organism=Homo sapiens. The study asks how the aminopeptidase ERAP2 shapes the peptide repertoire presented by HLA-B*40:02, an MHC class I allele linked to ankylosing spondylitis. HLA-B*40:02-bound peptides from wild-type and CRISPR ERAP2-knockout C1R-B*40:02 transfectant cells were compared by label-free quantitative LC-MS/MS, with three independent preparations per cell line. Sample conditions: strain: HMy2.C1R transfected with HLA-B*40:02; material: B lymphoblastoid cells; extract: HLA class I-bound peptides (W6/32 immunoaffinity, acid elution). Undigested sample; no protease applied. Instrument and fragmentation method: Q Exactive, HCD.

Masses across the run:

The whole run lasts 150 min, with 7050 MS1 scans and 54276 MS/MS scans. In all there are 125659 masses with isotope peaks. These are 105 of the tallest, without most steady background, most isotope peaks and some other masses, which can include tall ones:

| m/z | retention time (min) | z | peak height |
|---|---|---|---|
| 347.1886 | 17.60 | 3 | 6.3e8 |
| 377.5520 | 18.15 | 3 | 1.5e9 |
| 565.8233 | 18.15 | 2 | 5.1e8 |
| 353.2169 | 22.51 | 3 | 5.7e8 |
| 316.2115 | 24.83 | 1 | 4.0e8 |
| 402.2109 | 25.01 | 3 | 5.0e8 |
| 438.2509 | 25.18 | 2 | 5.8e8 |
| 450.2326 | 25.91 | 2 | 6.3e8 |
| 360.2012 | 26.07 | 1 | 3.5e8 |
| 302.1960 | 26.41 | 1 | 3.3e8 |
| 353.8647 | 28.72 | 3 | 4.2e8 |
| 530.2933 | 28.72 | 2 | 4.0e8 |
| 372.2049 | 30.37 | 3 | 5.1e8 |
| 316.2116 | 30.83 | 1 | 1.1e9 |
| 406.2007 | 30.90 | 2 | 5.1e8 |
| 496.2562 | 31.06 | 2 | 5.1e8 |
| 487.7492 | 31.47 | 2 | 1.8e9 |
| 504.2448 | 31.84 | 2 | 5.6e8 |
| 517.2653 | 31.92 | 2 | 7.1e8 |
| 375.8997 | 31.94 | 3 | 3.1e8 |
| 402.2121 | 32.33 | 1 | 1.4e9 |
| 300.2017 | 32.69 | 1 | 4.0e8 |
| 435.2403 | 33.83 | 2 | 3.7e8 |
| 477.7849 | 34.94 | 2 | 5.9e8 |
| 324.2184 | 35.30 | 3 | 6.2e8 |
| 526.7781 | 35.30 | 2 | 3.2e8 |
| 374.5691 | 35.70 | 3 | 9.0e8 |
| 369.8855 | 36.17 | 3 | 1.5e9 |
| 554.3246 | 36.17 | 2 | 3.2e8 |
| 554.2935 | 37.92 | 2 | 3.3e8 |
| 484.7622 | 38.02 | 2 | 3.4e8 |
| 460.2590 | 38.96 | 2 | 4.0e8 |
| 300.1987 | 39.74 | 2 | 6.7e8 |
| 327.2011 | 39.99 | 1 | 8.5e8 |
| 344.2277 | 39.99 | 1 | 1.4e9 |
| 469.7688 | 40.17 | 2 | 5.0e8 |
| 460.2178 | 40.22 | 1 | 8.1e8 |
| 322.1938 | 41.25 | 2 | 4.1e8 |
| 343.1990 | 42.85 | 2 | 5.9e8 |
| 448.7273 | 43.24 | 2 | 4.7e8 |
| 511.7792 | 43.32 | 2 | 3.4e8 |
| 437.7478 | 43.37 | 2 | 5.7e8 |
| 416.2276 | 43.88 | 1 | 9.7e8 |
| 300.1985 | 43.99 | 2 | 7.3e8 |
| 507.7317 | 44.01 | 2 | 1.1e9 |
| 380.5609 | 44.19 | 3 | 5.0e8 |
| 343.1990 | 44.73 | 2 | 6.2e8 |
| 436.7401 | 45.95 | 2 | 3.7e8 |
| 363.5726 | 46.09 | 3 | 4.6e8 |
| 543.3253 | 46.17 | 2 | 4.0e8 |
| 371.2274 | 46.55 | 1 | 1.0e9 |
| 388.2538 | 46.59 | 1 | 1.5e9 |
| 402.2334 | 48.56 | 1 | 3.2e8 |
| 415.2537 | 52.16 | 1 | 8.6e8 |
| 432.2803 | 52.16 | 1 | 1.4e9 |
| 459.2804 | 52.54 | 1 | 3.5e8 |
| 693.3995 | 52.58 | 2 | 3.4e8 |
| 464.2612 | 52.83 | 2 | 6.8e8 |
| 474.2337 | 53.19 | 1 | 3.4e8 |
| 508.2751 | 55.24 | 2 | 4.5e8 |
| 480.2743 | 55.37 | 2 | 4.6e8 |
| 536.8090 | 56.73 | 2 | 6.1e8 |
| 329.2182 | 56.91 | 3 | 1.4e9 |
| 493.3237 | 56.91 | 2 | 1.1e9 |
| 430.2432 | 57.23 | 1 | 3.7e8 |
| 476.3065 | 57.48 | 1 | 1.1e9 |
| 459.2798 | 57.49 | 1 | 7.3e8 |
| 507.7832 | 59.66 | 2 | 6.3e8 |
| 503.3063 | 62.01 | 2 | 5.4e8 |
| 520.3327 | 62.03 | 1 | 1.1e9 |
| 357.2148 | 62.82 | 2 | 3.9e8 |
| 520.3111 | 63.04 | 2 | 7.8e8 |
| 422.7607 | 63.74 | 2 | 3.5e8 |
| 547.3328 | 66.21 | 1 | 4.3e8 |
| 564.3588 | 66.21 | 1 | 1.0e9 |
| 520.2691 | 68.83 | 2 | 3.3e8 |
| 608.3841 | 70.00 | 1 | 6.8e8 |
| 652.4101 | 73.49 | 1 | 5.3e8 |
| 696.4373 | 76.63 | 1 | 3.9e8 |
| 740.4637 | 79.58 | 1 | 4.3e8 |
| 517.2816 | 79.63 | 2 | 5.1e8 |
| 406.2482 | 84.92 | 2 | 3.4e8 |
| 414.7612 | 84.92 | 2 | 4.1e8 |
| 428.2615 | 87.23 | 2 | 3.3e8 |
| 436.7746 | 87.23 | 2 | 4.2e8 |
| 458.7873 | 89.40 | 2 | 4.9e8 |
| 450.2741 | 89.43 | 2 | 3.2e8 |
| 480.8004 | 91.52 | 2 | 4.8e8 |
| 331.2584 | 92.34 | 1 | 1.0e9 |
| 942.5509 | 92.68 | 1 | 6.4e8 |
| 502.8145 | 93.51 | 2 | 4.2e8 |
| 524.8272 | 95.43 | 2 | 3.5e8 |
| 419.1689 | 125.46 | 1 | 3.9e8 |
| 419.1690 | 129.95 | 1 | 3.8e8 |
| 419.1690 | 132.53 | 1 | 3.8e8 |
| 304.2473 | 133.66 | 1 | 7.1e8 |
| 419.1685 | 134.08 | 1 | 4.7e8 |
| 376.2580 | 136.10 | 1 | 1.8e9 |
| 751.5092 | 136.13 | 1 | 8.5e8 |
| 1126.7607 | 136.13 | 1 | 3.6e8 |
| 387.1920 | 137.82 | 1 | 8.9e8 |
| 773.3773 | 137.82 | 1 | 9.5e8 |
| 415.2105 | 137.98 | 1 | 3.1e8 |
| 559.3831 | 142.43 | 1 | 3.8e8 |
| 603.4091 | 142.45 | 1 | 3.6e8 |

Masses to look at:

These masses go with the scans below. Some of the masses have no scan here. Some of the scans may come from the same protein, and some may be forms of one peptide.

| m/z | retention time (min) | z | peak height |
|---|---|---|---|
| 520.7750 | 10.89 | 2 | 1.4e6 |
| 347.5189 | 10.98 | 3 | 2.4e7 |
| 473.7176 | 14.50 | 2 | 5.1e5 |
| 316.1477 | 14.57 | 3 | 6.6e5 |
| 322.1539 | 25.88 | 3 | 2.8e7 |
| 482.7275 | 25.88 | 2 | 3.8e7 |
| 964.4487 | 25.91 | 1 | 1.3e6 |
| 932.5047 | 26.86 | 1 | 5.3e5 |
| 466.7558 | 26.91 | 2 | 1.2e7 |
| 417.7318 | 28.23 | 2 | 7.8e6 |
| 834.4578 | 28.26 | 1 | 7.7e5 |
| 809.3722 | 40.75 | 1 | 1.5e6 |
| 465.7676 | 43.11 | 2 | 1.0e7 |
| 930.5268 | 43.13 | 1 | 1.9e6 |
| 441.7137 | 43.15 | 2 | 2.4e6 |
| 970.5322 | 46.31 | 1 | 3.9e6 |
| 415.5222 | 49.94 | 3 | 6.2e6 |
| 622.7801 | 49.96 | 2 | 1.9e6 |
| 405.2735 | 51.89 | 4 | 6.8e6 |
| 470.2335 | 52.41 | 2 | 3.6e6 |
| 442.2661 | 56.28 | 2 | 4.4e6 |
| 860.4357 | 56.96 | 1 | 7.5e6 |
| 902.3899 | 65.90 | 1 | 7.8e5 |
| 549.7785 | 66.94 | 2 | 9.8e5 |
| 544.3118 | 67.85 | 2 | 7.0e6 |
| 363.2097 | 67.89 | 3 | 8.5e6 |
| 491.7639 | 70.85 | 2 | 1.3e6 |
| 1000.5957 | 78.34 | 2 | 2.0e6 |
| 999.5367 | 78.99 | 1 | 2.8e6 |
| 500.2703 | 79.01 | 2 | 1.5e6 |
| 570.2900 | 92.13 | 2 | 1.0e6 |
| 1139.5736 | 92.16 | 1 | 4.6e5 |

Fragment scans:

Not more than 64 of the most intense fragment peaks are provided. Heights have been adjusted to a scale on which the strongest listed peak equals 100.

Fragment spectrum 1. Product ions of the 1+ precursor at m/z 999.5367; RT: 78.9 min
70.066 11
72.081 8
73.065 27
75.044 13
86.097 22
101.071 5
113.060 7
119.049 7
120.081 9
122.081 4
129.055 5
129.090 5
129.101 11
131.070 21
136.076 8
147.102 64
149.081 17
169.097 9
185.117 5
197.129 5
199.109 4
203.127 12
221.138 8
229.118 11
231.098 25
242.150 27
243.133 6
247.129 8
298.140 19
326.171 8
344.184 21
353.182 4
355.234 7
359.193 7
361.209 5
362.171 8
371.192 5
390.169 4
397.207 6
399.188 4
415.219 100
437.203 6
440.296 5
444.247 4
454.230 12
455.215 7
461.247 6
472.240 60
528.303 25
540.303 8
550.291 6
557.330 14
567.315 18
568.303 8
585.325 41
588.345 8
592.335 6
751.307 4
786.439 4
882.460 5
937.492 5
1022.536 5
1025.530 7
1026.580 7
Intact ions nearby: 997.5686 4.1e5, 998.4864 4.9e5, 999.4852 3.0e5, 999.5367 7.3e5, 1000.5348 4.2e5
Rank 1: TEIQLPAEV, probability 0.99
Protein: E3 ubiquitin-protein ligase E3D (UBE3D, Q7Z6J8)
Annotation: y4 at 415.219; b4 at 472.240; b5 at 585.325; int IQ at 242.150; b2 at 231.098; y5 at 528.303; Imm-L/I at 86.097; b3 at 344.184; int PAE at 298.140; b5-18 at 567.315; a5 at 557.330; b4-18 at 454.230; Imm-P at 70.066; y2-18 at 229.118; int PA at 169.097; b5-17 at 568.303; Imm-V at 72.081; y2 at 247.129; int IQL at 355.234; b4-17 at 455.215; int EI at 243.133; y4-18 at 397.207; b8 at 882.460; int EIQ at 371.192; Imm-Q at 101.071; int EIQ-18 at 353.182; a4 at 444.247

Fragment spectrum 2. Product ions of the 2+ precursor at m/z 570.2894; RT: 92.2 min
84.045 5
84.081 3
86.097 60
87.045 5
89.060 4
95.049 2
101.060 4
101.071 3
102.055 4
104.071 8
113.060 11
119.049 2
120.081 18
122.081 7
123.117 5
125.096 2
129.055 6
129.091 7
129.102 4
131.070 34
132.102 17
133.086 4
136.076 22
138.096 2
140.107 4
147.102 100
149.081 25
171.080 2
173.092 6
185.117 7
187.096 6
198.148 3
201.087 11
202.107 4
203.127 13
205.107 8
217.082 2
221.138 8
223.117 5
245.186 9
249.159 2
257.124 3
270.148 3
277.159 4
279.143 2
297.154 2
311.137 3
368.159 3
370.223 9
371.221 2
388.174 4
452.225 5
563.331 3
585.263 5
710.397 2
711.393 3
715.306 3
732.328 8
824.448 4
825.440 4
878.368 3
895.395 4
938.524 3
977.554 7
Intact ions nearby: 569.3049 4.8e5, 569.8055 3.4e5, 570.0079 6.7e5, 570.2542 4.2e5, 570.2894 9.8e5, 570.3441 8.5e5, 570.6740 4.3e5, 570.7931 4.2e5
Rank 1: AEQQQFYLL, probability 0.99
Protein: Importin-5 (IPO5, O00410)
Annotation: Imm-L/I at 86.097; Imm-Y at 136.076; Imm-F at 120.081; y1 at 132.102; b2 at 201.087; y2 at 245.186; b6 at 732.328; a2 at 173.092; Imm-E-18 at 84.045; b5 at 585.263; Imm-E at 102.055; b7 at 895.395; Imm-Q at 101.071; b3-18 at 311.137; b6-17 at 715.306; b7-17 at 878.368

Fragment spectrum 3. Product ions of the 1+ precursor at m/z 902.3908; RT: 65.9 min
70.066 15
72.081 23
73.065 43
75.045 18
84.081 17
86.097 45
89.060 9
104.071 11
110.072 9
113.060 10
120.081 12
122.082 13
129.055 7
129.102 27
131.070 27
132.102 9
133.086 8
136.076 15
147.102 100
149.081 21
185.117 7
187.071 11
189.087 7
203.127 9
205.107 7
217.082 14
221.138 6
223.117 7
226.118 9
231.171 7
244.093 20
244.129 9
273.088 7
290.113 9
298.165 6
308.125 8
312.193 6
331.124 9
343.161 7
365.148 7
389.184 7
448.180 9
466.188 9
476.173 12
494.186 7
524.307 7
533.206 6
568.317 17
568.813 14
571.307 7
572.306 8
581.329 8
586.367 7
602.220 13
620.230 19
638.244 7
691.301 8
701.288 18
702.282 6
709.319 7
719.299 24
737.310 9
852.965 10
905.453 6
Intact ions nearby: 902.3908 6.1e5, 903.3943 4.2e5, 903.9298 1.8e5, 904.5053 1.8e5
Rank 1: GEGSYGSVF, probability 0.99
Protein: Serine/threonine-protein kinase 3 (STK3, Q13188)
Annotation: b8-18 at 719.299; Imm-V at 72.081; b3 at 244.093; b7-18 at 620.230; Imm-Y at 136.076; b5-18 at 476.173; Imm-F at 120.081; b2 at 187.071; b4 at 331.124; b8 at 737.310; int GSY-18 at 290.113; int GSV-18 at 226.118; int GSV at 244.129; int GSY at 308.125; b5 at 494.186; int GSYG at 365.148; a8 at 709.319; b7 at 638.244

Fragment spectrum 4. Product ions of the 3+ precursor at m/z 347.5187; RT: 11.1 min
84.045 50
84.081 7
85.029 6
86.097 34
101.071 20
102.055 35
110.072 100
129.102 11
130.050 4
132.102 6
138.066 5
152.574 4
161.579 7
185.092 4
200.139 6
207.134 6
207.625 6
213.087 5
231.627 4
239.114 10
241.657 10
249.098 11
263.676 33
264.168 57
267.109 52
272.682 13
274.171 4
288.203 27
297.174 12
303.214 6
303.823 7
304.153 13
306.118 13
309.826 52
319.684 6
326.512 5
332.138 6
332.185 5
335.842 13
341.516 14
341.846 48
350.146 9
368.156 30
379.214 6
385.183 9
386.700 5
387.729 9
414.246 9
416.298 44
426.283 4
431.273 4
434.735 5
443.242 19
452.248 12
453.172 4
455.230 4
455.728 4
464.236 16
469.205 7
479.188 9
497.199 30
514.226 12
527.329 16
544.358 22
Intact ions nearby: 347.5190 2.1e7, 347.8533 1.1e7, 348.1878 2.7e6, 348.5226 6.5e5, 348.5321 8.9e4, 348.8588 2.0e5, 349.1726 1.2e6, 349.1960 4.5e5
Rank 1: HETEQKRL, probability 0.90
Protein: Bax inhibitor 1 (TMBIM6, P55061)
Annotation: Imm-H at 110.072; y4-17^2 at 264.168; b2 at 267.109; Imm-E-18 at 84.045; prec-17^3 at 341.846; y3 at 416.298; Imm-E at 102.055; Imm-L/I at 86.097; b3 at 368.156; b4 at 497.199; y2 at 288.203; y4 at 544.358; Imm-Q at 101.071; y7-18^2 at 443.242; y4-17 at 527.329; prec-18^3 at 341.516; y4^2 at 272.682; y7^2 at 452.248; b2-18 at 249.098; a2 at 239.114; b4-18 at 479.188; y6^2 at 387.729; b3-18 at 350.146; Imm-K-17 at 84.081; a4 at 469.205; y3-17^2 at 200.139; y1 at 132.102; y6-17^2 at 379.214; b7^2 iso1 at 455.728; b7^2 at 455.230

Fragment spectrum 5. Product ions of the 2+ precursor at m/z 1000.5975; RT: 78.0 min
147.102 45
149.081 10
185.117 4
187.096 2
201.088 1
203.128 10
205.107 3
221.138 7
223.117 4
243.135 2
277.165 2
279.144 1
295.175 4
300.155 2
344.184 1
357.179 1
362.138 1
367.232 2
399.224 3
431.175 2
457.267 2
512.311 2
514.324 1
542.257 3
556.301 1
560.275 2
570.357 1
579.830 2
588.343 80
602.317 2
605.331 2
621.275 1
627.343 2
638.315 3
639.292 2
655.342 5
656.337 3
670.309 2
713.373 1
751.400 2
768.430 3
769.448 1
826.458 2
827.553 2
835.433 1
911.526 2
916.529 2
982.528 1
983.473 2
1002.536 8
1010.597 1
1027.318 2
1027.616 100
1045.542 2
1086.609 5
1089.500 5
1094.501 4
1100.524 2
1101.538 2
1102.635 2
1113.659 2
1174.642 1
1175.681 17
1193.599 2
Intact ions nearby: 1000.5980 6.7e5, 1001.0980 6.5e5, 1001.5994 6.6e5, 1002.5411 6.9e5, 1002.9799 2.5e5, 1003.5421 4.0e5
Rank 1: not identified

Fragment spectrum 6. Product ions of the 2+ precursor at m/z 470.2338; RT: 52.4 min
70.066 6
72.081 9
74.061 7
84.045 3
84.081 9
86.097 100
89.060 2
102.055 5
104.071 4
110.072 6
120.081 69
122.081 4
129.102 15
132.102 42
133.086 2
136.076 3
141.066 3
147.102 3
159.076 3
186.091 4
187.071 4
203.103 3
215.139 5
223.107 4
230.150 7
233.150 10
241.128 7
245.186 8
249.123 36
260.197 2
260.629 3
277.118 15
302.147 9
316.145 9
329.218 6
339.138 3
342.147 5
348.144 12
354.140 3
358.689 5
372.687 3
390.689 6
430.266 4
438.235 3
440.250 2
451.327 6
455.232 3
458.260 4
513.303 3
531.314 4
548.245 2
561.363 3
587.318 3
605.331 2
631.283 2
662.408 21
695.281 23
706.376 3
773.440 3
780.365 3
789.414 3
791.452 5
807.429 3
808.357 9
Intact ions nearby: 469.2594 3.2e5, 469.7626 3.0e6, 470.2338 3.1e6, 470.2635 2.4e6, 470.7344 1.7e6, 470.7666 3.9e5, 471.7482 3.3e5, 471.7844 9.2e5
Rank 1: SEHPPM[+15.9949]IL, probability 0.90
Protein: WD repeat domain phosphoinositide-interacting protein 2 (WIPI2, Q9Y4P8)
Annotation: Imm-L/I at 86.097; y1 at 132.102; b6 at 695.281; b6^2 at 348.144; b7 at 808.357; y2 at 245.186; Imm-H at 110.072; Imm-P at 70.066; int PPM[+15.9949] at 342.147; Imm-E at 102.055; prec-64^2 at 438.235; int PPM[+15.9949]I at 455.232; Imm-E-18 at 84.045; a7 at 780.365; b3 at 354.140; b6-18^2 at 339.138; b5 at 548.245; b6-64 at 631.283
Likely co-fragmented peptide: FETKVTTL/2 at m/z 469.76, with y2 at 233.150; b2 at 277.118; y5 at 561.363; b5 at 605.331; y6 at 662.408; b6 at 706.376; y7 at 791.452

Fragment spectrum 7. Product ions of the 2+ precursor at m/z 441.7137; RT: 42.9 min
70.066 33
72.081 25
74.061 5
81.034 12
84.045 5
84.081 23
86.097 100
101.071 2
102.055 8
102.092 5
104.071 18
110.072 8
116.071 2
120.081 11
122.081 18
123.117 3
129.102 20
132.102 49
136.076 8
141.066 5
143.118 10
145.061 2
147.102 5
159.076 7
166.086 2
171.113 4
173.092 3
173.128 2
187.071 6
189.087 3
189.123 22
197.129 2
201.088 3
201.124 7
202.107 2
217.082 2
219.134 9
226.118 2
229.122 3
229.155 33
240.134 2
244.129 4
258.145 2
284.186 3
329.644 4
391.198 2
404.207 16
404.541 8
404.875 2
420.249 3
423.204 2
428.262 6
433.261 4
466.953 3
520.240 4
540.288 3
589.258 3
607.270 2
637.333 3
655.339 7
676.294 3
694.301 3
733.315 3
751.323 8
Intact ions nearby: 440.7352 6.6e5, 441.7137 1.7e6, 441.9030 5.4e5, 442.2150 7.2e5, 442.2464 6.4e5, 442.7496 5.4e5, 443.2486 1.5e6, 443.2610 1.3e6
Rank 1: KDFESSGL, probability 0.99
Protein: Tubulin-specific chaperone C (TBCC, Q15814)
Annotation: Imm-L/I at 86.097; y1 at 132.102; Imm-K-17 at 84.081; y2 at 189.123; Imm-F at 120.081; b7 at 751.323; Imm-E at 102.055; Imm-E-18 at 84.045; y2-18 at 171.113; b4 at 520.240; b2 at 244.129; b7-18 at 733.315; b6 at 694.301; b6-18 at 676.294; b5-18 at 589.258; b2-18 at 226.118; y3-18 at 258.145; b3 at 391.198; b5 at 607.270

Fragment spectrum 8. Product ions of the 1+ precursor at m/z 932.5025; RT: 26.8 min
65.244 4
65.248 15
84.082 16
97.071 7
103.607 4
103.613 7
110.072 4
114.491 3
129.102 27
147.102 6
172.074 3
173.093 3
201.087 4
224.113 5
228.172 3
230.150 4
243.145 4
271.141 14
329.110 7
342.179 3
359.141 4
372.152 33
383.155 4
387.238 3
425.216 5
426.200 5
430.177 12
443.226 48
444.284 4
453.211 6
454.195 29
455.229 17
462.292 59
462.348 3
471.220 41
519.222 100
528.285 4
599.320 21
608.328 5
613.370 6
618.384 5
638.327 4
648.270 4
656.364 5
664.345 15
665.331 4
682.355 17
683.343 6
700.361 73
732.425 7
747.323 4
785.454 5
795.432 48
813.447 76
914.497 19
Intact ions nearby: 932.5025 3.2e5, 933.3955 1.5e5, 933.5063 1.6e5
Rank 1: AENGVKTIT, probability 0.99
Protein: Perilipin-2 (PLIN2, Q99541)
Annotation: b8 at 813.447; b7 at 700.361; y4 at 462.292; b8-18 at 795.432; a5 at 443.226; b5 at 471.220; b4 at 372.152; b5-17 at 454.195; b6 at 599.320; prec-18 at 914.497; b7-18 at 682.355; Imm-K-17 at 84.082; int NGV at 271.141; y7 at 732.425; b5-18 at 453.211; a8 at 785.454; y6 at 618.384; int KT at 230.150; b2 at 201.087; y4-18 at 444.284; a2 at 173.093; int NG at 172.074; int VK at 228.172

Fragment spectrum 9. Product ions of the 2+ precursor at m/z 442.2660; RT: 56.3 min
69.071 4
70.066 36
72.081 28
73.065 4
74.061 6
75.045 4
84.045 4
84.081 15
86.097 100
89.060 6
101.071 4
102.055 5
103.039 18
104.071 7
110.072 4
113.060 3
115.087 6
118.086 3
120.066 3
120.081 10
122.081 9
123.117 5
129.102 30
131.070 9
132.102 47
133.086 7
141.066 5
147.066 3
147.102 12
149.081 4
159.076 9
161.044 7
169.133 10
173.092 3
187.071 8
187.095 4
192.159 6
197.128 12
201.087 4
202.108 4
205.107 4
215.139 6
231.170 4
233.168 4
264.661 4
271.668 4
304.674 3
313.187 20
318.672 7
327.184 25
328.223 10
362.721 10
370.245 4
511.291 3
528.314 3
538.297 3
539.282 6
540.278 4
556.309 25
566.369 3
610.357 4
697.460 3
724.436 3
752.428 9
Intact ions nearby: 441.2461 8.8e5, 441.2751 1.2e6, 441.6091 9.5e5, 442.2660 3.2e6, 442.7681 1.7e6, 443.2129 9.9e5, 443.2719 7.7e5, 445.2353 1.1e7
Rank 1: GEKQLPVL, probability 0.85
Protein: Microtubule-associated protein 1 light chain 3 beta 2 (MAP1LC3B2, A6NCE7) (or a close relative)
Annotation: Imm-L/I at 86.097; y1 at 132.102; Imm-P at 70.066; Imm-V at 72.081; b5 at 556.309; b6^2 at 327.184; Imm-K-17 at 84.081; int PV at 197.128; int PV-28 at 169.133; y3 at 328.223; b7 at 752.428; a2 at 159.076; b2 at 187.071; b6-17^2 at 318.672; b5-17 at 539.282; Imm-E at 102.055; int KQL at 370.245; y2 at 231.170; Imm-E-18 at 84.045; Imm-Q at 101.071; a5 at 528.314; y6 at 697.460; b5-18 at 538.297; a7 at 724.436

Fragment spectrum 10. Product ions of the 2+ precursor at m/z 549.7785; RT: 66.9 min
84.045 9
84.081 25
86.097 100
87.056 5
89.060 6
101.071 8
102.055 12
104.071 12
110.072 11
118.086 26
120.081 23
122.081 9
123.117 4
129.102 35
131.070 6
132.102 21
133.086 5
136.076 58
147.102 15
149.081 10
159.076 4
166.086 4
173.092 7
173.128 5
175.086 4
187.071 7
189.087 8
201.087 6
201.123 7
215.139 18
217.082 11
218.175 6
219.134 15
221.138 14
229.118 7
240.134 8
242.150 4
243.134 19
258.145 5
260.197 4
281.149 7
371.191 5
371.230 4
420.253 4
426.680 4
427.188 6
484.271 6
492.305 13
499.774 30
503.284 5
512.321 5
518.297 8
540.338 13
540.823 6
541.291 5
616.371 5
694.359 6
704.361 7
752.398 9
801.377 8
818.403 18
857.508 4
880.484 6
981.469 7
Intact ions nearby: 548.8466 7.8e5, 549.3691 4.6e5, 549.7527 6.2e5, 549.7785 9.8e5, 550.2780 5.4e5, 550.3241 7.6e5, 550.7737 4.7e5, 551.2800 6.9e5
Rank 1: KEFLGENYV, probability 0.99
Protein: Inositol-pentakisphosphate 2-kinase (IPPK, Q9H8X2)
Annotation: Imm-L/I at 86.097; Imm-Y at 136.076; y1 at 118.086; Imm-K-17 at 84.081; Imm-F at 120.081; b7 at 818.403; Imm-E at 102.055; Imm-E-18 at 84.045; b4 at 518.297; b7-17 at 801.377; b2-18 at 240.134; y2 at 281.149; b6 at 704.361; b8 at 981.469; Imm-N at 87.056; b2 at 258.145

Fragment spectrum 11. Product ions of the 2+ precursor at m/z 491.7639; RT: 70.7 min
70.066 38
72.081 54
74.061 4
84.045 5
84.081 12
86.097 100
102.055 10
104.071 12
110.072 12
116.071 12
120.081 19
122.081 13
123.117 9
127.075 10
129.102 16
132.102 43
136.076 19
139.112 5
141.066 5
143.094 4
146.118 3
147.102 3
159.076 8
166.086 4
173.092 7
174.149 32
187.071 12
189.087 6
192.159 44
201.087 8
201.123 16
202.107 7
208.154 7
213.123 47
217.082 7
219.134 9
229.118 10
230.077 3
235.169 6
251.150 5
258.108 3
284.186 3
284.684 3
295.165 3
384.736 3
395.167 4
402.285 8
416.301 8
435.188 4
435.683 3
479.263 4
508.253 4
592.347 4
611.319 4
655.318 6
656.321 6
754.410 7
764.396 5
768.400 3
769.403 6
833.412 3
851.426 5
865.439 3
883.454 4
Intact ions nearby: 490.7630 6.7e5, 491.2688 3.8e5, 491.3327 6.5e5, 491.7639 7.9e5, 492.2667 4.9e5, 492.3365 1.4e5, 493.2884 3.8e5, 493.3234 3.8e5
Rank 1: VEIHLGDSL, probability 0.99
Protein: Protein NPAT (NPAT, Q14207)
Annotation: Imm-L/I at 86.097; Imm-V at 72.081; y1 at 132.102; a2 at 201.123; Imm-H at 110.072; Imm-E at 102.055; b2 at 229.118; y2 at 219.134; y7 at 754.410; b7 at 764.396; Imm-E-18 at 84.045; b8 at 851.426; y8 at 883.454; b4 at 479.263; b5 at 592.347; b8-18 at 833.412; y8-18 at 865.439

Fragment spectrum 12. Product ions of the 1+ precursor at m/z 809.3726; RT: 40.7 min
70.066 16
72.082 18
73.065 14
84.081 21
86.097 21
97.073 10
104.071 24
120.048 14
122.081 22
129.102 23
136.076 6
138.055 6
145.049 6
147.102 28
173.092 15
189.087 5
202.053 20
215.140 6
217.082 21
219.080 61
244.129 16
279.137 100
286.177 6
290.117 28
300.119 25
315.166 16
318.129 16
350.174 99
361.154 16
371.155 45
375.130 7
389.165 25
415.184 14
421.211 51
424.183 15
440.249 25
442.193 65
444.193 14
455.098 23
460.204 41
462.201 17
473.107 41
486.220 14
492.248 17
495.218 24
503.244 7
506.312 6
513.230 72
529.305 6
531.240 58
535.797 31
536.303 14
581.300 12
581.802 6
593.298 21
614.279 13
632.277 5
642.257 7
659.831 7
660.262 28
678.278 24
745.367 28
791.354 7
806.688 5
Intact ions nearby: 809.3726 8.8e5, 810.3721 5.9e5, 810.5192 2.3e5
Rank 1: SETAAAM[+15.9949]L, probability 0.99
Protein: Importin-5 (IPO5, O00410)
Annotation: y2 at 279.137; y3 at 350.174; b6-18 at 513.230; b5-18 at 442.193; int AM[+15.9949] at 219.080; b6 at 531.240; y4 at 421.211; b4-18 at 371.155; b5 at 460.204; prec-64 at 745.367; int AAM[+15.9949] at 290.117; b7-18 at 660.262; b4 at 389.165; b7 at 678.278; y6 at 593.298; Imm-L/I at 86.097; b2 at 217.082; y5 at 492.248; int TAAA at 315.166; int AAAM[+15.9949] at 361.154; b3 at 318.129; int TAA at 244.129; int TA at 173.092; b7-64 at 614.279; a6 at 503.244; prec-18 at 791.354; y3-64 at 286.177; y2-64 at 215.140; a2 at 189.087

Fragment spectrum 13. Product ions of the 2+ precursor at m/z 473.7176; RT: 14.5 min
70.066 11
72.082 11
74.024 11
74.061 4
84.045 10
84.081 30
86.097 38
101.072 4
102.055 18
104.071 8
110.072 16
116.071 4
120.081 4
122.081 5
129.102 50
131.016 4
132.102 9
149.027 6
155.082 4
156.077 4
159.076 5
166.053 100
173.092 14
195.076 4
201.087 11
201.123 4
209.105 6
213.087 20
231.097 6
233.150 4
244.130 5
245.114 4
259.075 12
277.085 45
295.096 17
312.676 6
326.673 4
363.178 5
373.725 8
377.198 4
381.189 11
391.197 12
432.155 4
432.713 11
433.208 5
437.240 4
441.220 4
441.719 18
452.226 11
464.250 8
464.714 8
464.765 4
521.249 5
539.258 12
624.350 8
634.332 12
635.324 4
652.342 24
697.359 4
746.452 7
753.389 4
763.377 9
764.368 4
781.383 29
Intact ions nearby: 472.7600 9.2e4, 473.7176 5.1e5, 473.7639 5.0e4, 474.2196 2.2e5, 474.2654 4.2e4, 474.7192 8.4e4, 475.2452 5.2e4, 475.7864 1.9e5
Rank 1: KEGHSLEM[+15.9949], probability 0.99
Protein: LIM domain and actin-binding protein 1 (LIMA1, Q9UHB6)
Annotation: y1 at 166.053; y2-18 at 277.085; Imm-L/I at 86.097; Imm-K-17 at 84.081; b7 at 781.383; b6 at 652.342; prec-64^2 at 441.719; Imm-E at 102.055; y2 at 295.096; Imm-H at 110.072; b6-18 at 634.332; b7^2 at 391.197; b5 at 539.258; b4 at 452.226; Imm-E-18 at 84.045; b7-18 at 763.377; a6 at 624.350; prec-18^2 at 464.714; y2-64 at 231.097; b5-18 at 521.249; a7 at 753.389; b6^2 at 326.673; int SL at 201.123

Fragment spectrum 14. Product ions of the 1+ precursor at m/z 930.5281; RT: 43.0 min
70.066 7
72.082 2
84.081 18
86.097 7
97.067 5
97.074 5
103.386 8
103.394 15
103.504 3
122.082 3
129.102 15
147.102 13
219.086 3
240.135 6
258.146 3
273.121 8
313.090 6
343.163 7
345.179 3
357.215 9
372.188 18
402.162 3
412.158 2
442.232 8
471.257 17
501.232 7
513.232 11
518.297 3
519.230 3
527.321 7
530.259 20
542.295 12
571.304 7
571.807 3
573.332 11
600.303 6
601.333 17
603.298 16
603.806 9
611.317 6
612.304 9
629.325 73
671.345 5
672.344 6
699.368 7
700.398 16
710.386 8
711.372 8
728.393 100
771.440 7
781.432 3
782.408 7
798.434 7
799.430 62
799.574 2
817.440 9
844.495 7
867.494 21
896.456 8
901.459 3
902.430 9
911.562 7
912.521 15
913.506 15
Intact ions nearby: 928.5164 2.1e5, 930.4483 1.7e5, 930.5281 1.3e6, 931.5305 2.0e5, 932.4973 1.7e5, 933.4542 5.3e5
Rank 1: KESGQVVAI, probability 0.99
Protein: Serine/threonine-protein kinase 3 (STK3, Q13188)
Annotation: b7 at 728.393; b6 at 629.325; b8 at 799.430; b5 at 530.259; Imm-K-17 at 84.081; int SGQV at 372.188; a6 at 601.333; a7 at 700.398; prec-18 at 912.521; prec-17 at 913.506; b5-17 at 513.232; b6-17 at 612.304; int SGQ at 273.121; b7-17 at 711.372; b7-18 at 710.386; b8-17 at 782.408; a8 at 771.440; Imm-L/I at 86.097; b6-18 at 611.317; b3 at 345.179; b2 at 258.146; int ESGQ at 402.162; Imm-V at 72.082

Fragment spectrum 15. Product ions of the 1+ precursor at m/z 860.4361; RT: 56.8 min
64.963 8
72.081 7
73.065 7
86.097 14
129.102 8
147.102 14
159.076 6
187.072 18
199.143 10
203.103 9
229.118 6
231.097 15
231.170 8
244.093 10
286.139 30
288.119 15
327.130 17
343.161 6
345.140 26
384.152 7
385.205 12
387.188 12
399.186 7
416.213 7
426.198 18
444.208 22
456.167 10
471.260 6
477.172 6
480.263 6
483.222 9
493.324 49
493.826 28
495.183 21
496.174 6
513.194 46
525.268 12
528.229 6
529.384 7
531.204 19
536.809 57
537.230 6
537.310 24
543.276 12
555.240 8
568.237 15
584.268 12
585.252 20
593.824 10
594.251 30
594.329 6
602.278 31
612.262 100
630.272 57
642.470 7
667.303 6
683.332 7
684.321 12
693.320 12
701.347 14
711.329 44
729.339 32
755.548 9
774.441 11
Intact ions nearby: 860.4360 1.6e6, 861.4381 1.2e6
Rank 1: GEGTGEVVL, probability 0.99
Protein: Intraflagellar transport protein 57 homolog (IFT57, Q9NWB7)
Annotation: b7-18 at 612.262; b7 at 630.272; b6-18 at 513.194; b8-18 at 711.329; b8 at 729.339; a7 at 602.278; int GEV at 286.139; b4 at 345.140; b6 at 531.204; b2 at 187.072; b4-18 at 327.130; int EGT at 288.119; Imm-L/I at 86.097; a8 at 701.347; int GEVV at 385.205; int TGEV at 387.188; b3 at 244.093; y2 at 231.170; Imm-V at 72.081; b5-18 at 384.152; a2 at 159.076

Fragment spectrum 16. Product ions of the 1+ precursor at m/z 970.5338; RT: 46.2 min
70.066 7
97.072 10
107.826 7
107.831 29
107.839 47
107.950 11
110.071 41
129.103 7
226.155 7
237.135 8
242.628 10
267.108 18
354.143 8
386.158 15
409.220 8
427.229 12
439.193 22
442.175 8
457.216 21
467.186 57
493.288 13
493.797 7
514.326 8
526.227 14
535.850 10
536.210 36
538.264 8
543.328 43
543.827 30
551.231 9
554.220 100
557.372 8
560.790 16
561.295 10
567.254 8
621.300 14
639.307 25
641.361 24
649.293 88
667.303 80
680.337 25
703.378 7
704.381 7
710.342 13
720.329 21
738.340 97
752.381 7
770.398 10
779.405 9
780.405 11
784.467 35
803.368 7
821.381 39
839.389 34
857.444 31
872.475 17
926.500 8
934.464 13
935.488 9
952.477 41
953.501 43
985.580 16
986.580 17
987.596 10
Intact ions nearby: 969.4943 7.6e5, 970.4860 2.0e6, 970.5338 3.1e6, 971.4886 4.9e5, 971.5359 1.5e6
Rank 1: GENRPIATL, probability 0.75
Protein: SUMO-interacting motif-containing protein 1 (SIMC1, Q8NDZ2), if the peptide is right
Annotation: prec-17 at 953.501; y7 at 784.467; b4 at 457.216; y5 at 514.326; Imm-P at 70.066

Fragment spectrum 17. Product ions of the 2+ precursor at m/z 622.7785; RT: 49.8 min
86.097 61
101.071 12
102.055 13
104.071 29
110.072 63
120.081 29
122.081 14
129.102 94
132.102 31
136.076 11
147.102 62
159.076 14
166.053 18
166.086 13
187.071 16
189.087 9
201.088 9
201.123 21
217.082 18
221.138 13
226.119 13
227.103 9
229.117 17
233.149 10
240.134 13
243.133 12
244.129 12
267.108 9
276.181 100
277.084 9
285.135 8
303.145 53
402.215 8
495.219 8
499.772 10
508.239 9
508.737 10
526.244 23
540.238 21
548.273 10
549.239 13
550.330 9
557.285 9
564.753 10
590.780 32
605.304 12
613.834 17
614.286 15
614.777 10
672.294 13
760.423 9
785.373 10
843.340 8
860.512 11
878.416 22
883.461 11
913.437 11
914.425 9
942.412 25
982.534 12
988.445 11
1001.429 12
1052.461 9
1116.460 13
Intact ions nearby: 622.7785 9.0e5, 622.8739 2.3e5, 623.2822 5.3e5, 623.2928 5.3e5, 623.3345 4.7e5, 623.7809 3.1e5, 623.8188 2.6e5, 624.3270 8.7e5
Rank 1: KDWEM[+15.9949]HVHF, probability 0.99
Protein: Vesicular integral-membrane protein VIP36 (LMAN2, Q12907)
Annotation: Imm-H at 110.072; y2 at 303.145; prec-64^2 at 590.780; Imm-F at 120.081; b7 at 942.412; b7-64 at 878.416; b8^2 at 540.238; b2-18 at 226.119; y8 at 1116.460; Imm-E at 102.055; y1 at 166.086; y7 at 1001.429; b2 at 244.129; b2-17 at 227.103; a7 at 914.425; y8-64 at 1052.461; y2-18 at 285.135; y3 at 402.215; b6 at 843.340

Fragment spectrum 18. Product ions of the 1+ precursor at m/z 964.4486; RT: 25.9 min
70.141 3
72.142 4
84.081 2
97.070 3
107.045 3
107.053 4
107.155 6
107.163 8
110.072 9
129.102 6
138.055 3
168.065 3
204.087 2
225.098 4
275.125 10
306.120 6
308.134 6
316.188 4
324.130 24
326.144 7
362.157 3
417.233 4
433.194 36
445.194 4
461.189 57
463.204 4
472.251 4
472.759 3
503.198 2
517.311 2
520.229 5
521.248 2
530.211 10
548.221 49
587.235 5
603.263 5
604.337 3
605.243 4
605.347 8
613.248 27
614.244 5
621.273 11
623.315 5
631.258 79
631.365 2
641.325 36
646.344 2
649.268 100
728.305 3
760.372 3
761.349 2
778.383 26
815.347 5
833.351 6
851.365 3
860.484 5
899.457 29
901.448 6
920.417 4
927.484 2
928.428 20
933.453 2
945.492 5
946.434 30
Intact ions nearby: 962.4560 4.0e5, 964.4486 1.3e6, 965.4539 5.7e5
Rank 1: GEHHSTPSL, probability 0.99
Protein: Transcriptional activator Myb (MYB, P10242)
Annotation: b6 at 649.268; b6-18 at 631.258; b4 at 461.189; b5 at 548.221; y6 at 641.325; a4 at 433.194; prec-18 at 946.434; y7 at 778.383; b3 at 324.130; a6 at 621.273; b5-18 at 530.211; int HH at 275.125; Imm-H at 110.072; int HST at 326.144; b8 at 833.351; int HST-18 at 308.134; y6-18 at 623.315; a5 at 520.229; b8-18 at 815.347; y3 at 316.188; y4 at 417.233; int HS at 225.098; int HHST at 463.204; int HHS at 362.157; b7-18 at 728.305; y7-18 at 760.372

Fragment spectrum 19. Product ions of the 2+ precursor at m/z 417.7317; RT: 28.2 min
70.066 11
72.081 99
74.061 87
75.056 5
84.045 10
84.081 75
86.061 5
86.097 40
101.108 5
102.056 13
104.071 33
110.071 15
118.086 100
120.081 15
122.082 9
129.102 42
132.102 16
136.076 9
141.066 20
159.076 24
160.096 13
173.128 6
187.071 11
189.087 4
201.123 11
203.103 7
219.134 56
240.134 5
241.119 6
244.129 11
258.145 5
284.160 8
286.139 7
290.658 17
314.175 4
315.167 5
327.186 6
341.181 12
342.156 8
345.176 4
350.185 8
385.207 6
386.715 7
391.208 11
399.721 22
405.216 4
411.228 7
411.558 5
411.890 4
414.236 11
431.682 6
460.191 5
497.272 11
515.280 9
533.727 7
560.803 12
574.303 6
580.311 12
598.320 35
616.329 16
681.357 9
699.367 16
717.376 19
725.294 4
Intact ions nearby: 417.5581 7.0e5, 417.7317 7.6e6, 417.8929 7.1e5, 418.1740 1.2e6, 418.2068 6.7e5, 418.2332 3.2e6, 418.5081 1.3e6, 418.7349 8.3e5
Rank 1: KDAVTTTV, probability 0.95
Protein: Perilipin-2 (PLIN2, Q99541)
Annotation: y1 at 118.086; Imm-V at 72.081; Imm-T at 74.061; Imm-K-17 at 84.081; y2 at 219.134; b6-18 at 598.320; b7 at 717.376; b7-18 at 699.367; b6 at 616.329; b5-18 at 497.272; b4 at 414.236; y2-18 at 201.123; b2 at 244.129; b5 at 515.280; b7-18^2 at 350.185; int DAV at 286.139; b5^2 at 258.145; b3 at 315.167; a1 at 101.108

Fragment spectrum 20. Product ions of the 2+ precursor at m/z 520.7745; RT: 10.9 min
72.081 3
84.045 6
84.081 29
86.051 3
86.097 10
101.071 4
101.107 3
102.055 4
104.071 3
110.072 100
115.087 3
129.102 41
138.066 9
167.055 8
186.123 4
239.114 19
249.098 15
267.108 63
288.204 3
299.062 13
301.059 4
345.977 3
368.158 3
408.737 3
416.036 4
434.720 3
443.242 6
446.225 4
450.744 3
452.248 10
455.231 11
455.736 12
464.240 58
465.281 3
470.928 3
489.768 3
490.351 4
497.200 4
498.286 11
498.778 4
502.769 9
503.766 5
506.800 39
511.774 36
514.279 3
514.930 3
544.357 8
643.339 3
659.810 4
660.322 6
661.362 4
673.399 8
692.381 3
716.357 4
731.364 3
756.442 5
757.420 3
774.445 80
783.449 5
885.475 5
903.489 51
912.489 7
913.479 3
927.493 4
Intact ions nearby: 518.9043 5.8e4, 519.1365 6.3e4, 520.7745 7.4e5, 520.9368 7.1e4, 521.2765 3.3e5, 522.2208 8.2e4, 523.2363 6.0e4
Same neutral mass as scan 4, at another charge and at about the same time. Shared peaks include scan 4's b2, b3, b4, b7^2, y2, y4 and y7^2.
Rank 1: HETEQKRL, probability 0.90
Protein: Bax inhibitor 1 (TMBIM6, P55061)
Annotation: Imm-H at 110.072; y6 at 774.445; b2 at 267.108; y7 at 903.489; prec-18^2 at 511.774; Imm-K-17 at 84.081; a2 at 239.114; b2-18 at 249.098; b7^2 iso1 at 455.736; b7^2 at 455.231; y7^2 at 452.248; Imm-L/I at 86.097; y5 at 673.399; y4 at 544.357; y7-18^2 at 443.242; Imm-E-18 at 84.045; y6-18 at 756.442; y7-18 at 885.475; Imm-Q at 101.071; Imm-E at 102.055; b4 at 497.200; b7-18^2 at 446.225; y2 at 288.204; b3 at 368.158; y6-17 at 757.420; Imm-K at 101.107

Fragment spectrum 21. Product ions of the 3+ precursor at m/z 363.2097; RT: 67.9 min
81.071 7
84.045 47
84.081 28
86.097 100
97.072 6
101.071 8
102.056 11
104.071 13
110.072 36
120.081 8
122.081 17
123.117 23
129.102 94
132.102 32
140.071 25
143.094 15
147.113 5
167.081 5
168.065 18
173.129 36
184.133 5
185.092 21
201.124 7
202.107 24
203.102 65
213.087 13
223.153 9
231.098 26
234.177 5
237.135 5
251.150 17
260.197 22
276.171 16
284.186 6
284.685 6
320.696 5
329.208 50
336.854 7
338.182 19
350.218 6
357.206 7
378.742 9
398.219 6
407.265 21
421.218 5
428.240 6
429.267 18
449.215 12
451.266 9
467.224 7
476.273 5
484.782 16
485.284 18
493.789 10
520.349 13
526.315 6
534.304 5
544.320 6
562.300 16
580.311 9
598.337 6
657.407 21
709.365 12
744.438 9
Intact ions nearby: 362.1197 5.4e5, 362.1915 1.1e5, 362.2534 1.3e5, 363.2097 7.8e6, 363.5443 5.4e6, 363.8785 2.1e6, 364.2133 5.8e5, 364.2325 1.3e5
Rank 1: TETVHIFKL, probability 0.99
Protein: WD repeat domain phosphoinositide-interacting protein 2 (WIPI2, Q9Y4P8) (or a close relative)
Annotation: Imm-L/I at 86.097; a2 at 203.102; y5^2 at 329.208; Imm-E-18 at 84.045; int TV-28 at 173.129; Imm-H at 110.072; y1 at 132.102; Imm-K-17 at 84.081; b2 at 231.098; y2 at 260.197; y3 at 407.265; y5 at 657.407; int TVH at 338.182; y7^2 at 429.267; y8-18^2 iso1 at 485.284; int HI at 251.150; y8-18^2 at 484.782; int FK at 276.171; b2-18 at 213.087; y4 at 520.349; Imm-E at 102.056; y8^2 at 493.789; y6^2 at 378.742; int HI-28 at 223.153; int TVHI at 451.266; Imm-F at 120.081; int TV at 201.124; int ETVH at 467.224; prec-18^3 at 357.206; int VHI at 350.218; int HIFK at 526.315; int HIF at 398.219; int VH at 237.135; y5-17^2 at 320.696

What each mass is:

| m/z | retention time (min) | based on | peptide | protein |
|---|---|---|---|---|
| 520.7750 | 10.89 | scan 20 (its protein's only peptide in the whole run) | HETEQKRL | TMBIM6 (rests on one peptide) |
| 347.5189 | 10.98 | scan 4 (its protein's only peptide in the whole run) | HETEQKRL | TMBIM6 (rests on one peptide) |
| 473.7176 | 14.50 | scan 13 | KEGHSLEM[+15.9949] | LIMA1 |
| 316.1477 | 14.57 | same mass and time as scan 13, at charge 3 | KEGHSLEM[+15.9949] | LIMA1 |
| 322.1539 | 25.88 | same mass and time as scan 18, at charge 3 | GEHHSTPSL | MYB |
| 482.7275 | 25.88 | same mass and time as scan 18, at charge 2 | GEHHSTPSL | MYB |
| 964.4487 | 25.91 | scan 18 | GEHHSTPSL | MYB |
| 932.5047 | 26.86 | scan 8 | AENGVKTIT | PLIN2 |
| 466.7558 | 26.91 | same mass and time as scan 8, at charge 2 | AENGVKTIT | PLIN2 |
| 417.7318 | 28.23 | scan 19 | KDAVTTTV | PLIN2 |
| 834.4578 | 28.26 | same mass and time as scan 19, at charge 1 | KDAVTTTV | PLIN2 |
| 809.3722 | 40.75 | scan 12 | SETAAAM[+15.9949]L | IPO5 |
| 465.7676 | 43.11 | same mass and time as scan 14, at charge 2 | KESGQVVAI | STK3 |
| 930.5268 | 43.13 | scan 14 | KESGQVVAI | STK3 |
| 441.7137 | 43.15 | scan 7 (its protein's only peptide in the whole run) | KDFESSGL | TBCC (rests on one peptide) |
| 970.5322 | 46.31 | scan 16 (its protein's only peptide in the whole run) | GENRPIATL (uncertain) | SIMC1, if the peptide is right (rests on one peptide) |
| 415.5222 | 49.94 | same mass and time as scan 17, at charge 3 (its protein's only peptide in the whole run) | KDWEM[+15.9949]HVHF | LMAN2 (rests on one peptide) |
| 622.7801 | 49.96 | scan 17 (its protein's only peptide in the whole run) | KDWEM[+15.9949]HVHF | LMAN2 (rests on one peptide) |
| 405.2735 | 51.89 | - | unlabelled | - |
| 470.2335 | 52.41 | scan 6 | SEHPPM[+15.9949]IL | WIPI2 |
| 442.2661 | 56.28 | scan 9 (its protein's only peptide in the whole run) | GEKQLPVL | MAP1LC3B2 (or a close relative) (rests on one peptide) |
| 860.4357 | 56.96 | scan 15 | GEGTGEVVL | IFT57 |
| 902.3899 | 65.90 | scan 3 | GEGSYGSVF | STK3 |
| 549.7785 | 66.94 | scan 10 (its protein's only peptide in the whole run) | KEFLGENYV | IPPK (rests on one peptide) |
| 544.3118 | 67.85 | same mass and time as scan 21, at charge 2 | TETVHIFKL | WIPI2 (or a close relative) |
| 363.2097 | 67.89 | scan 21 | TETVHIFKL | WIPI2 (or a close relative) |
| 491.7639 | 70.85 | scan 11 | VEIHLGDSL | NPAT |
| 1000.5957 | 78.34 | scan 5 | unlabelled | - |
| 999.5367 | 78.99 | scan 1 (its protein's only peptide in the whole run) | TEIQLPAEV | UBE3D (rests on one peptide) |
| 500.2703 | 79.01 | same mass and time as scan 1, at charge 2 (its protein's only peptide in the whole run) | TEIQLPAEV | UBE3D (rests on one peptide) |
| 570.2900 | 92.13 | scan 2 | AEQQQFYLL | IPO5 |
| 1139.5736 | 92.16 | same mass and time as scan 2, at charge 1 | AEQQQFYLL | IPO5 |

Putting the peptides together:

- Scans 2 and 12: 2 peptides of Importin-5 (IPO5, O00410). These scans cover residues 6-14 and 287-294 of its 1097 residues.
- Scans 3 and 14: 2 peptides of Serine/threonine-protein kinase 3 (STK3, Q13188). These scans cover residues 34-42 and 47-55 of its 491 residues.
- Scans 6 and 21: 2 peptides of WD repeat domain phosphoinositide-interacting protein 2 (WIPI2, Q9Y4P8). These scans cover residues 269-277 and 444-451 of its 454 residues. 1 of the peptides could also come from a close relative.
- Scans 8 and 19: 2 peptides of Perilipin-2 (PLIN2, Q99541). These scans cover residues 50-58 and 116-123 of its 437 residues.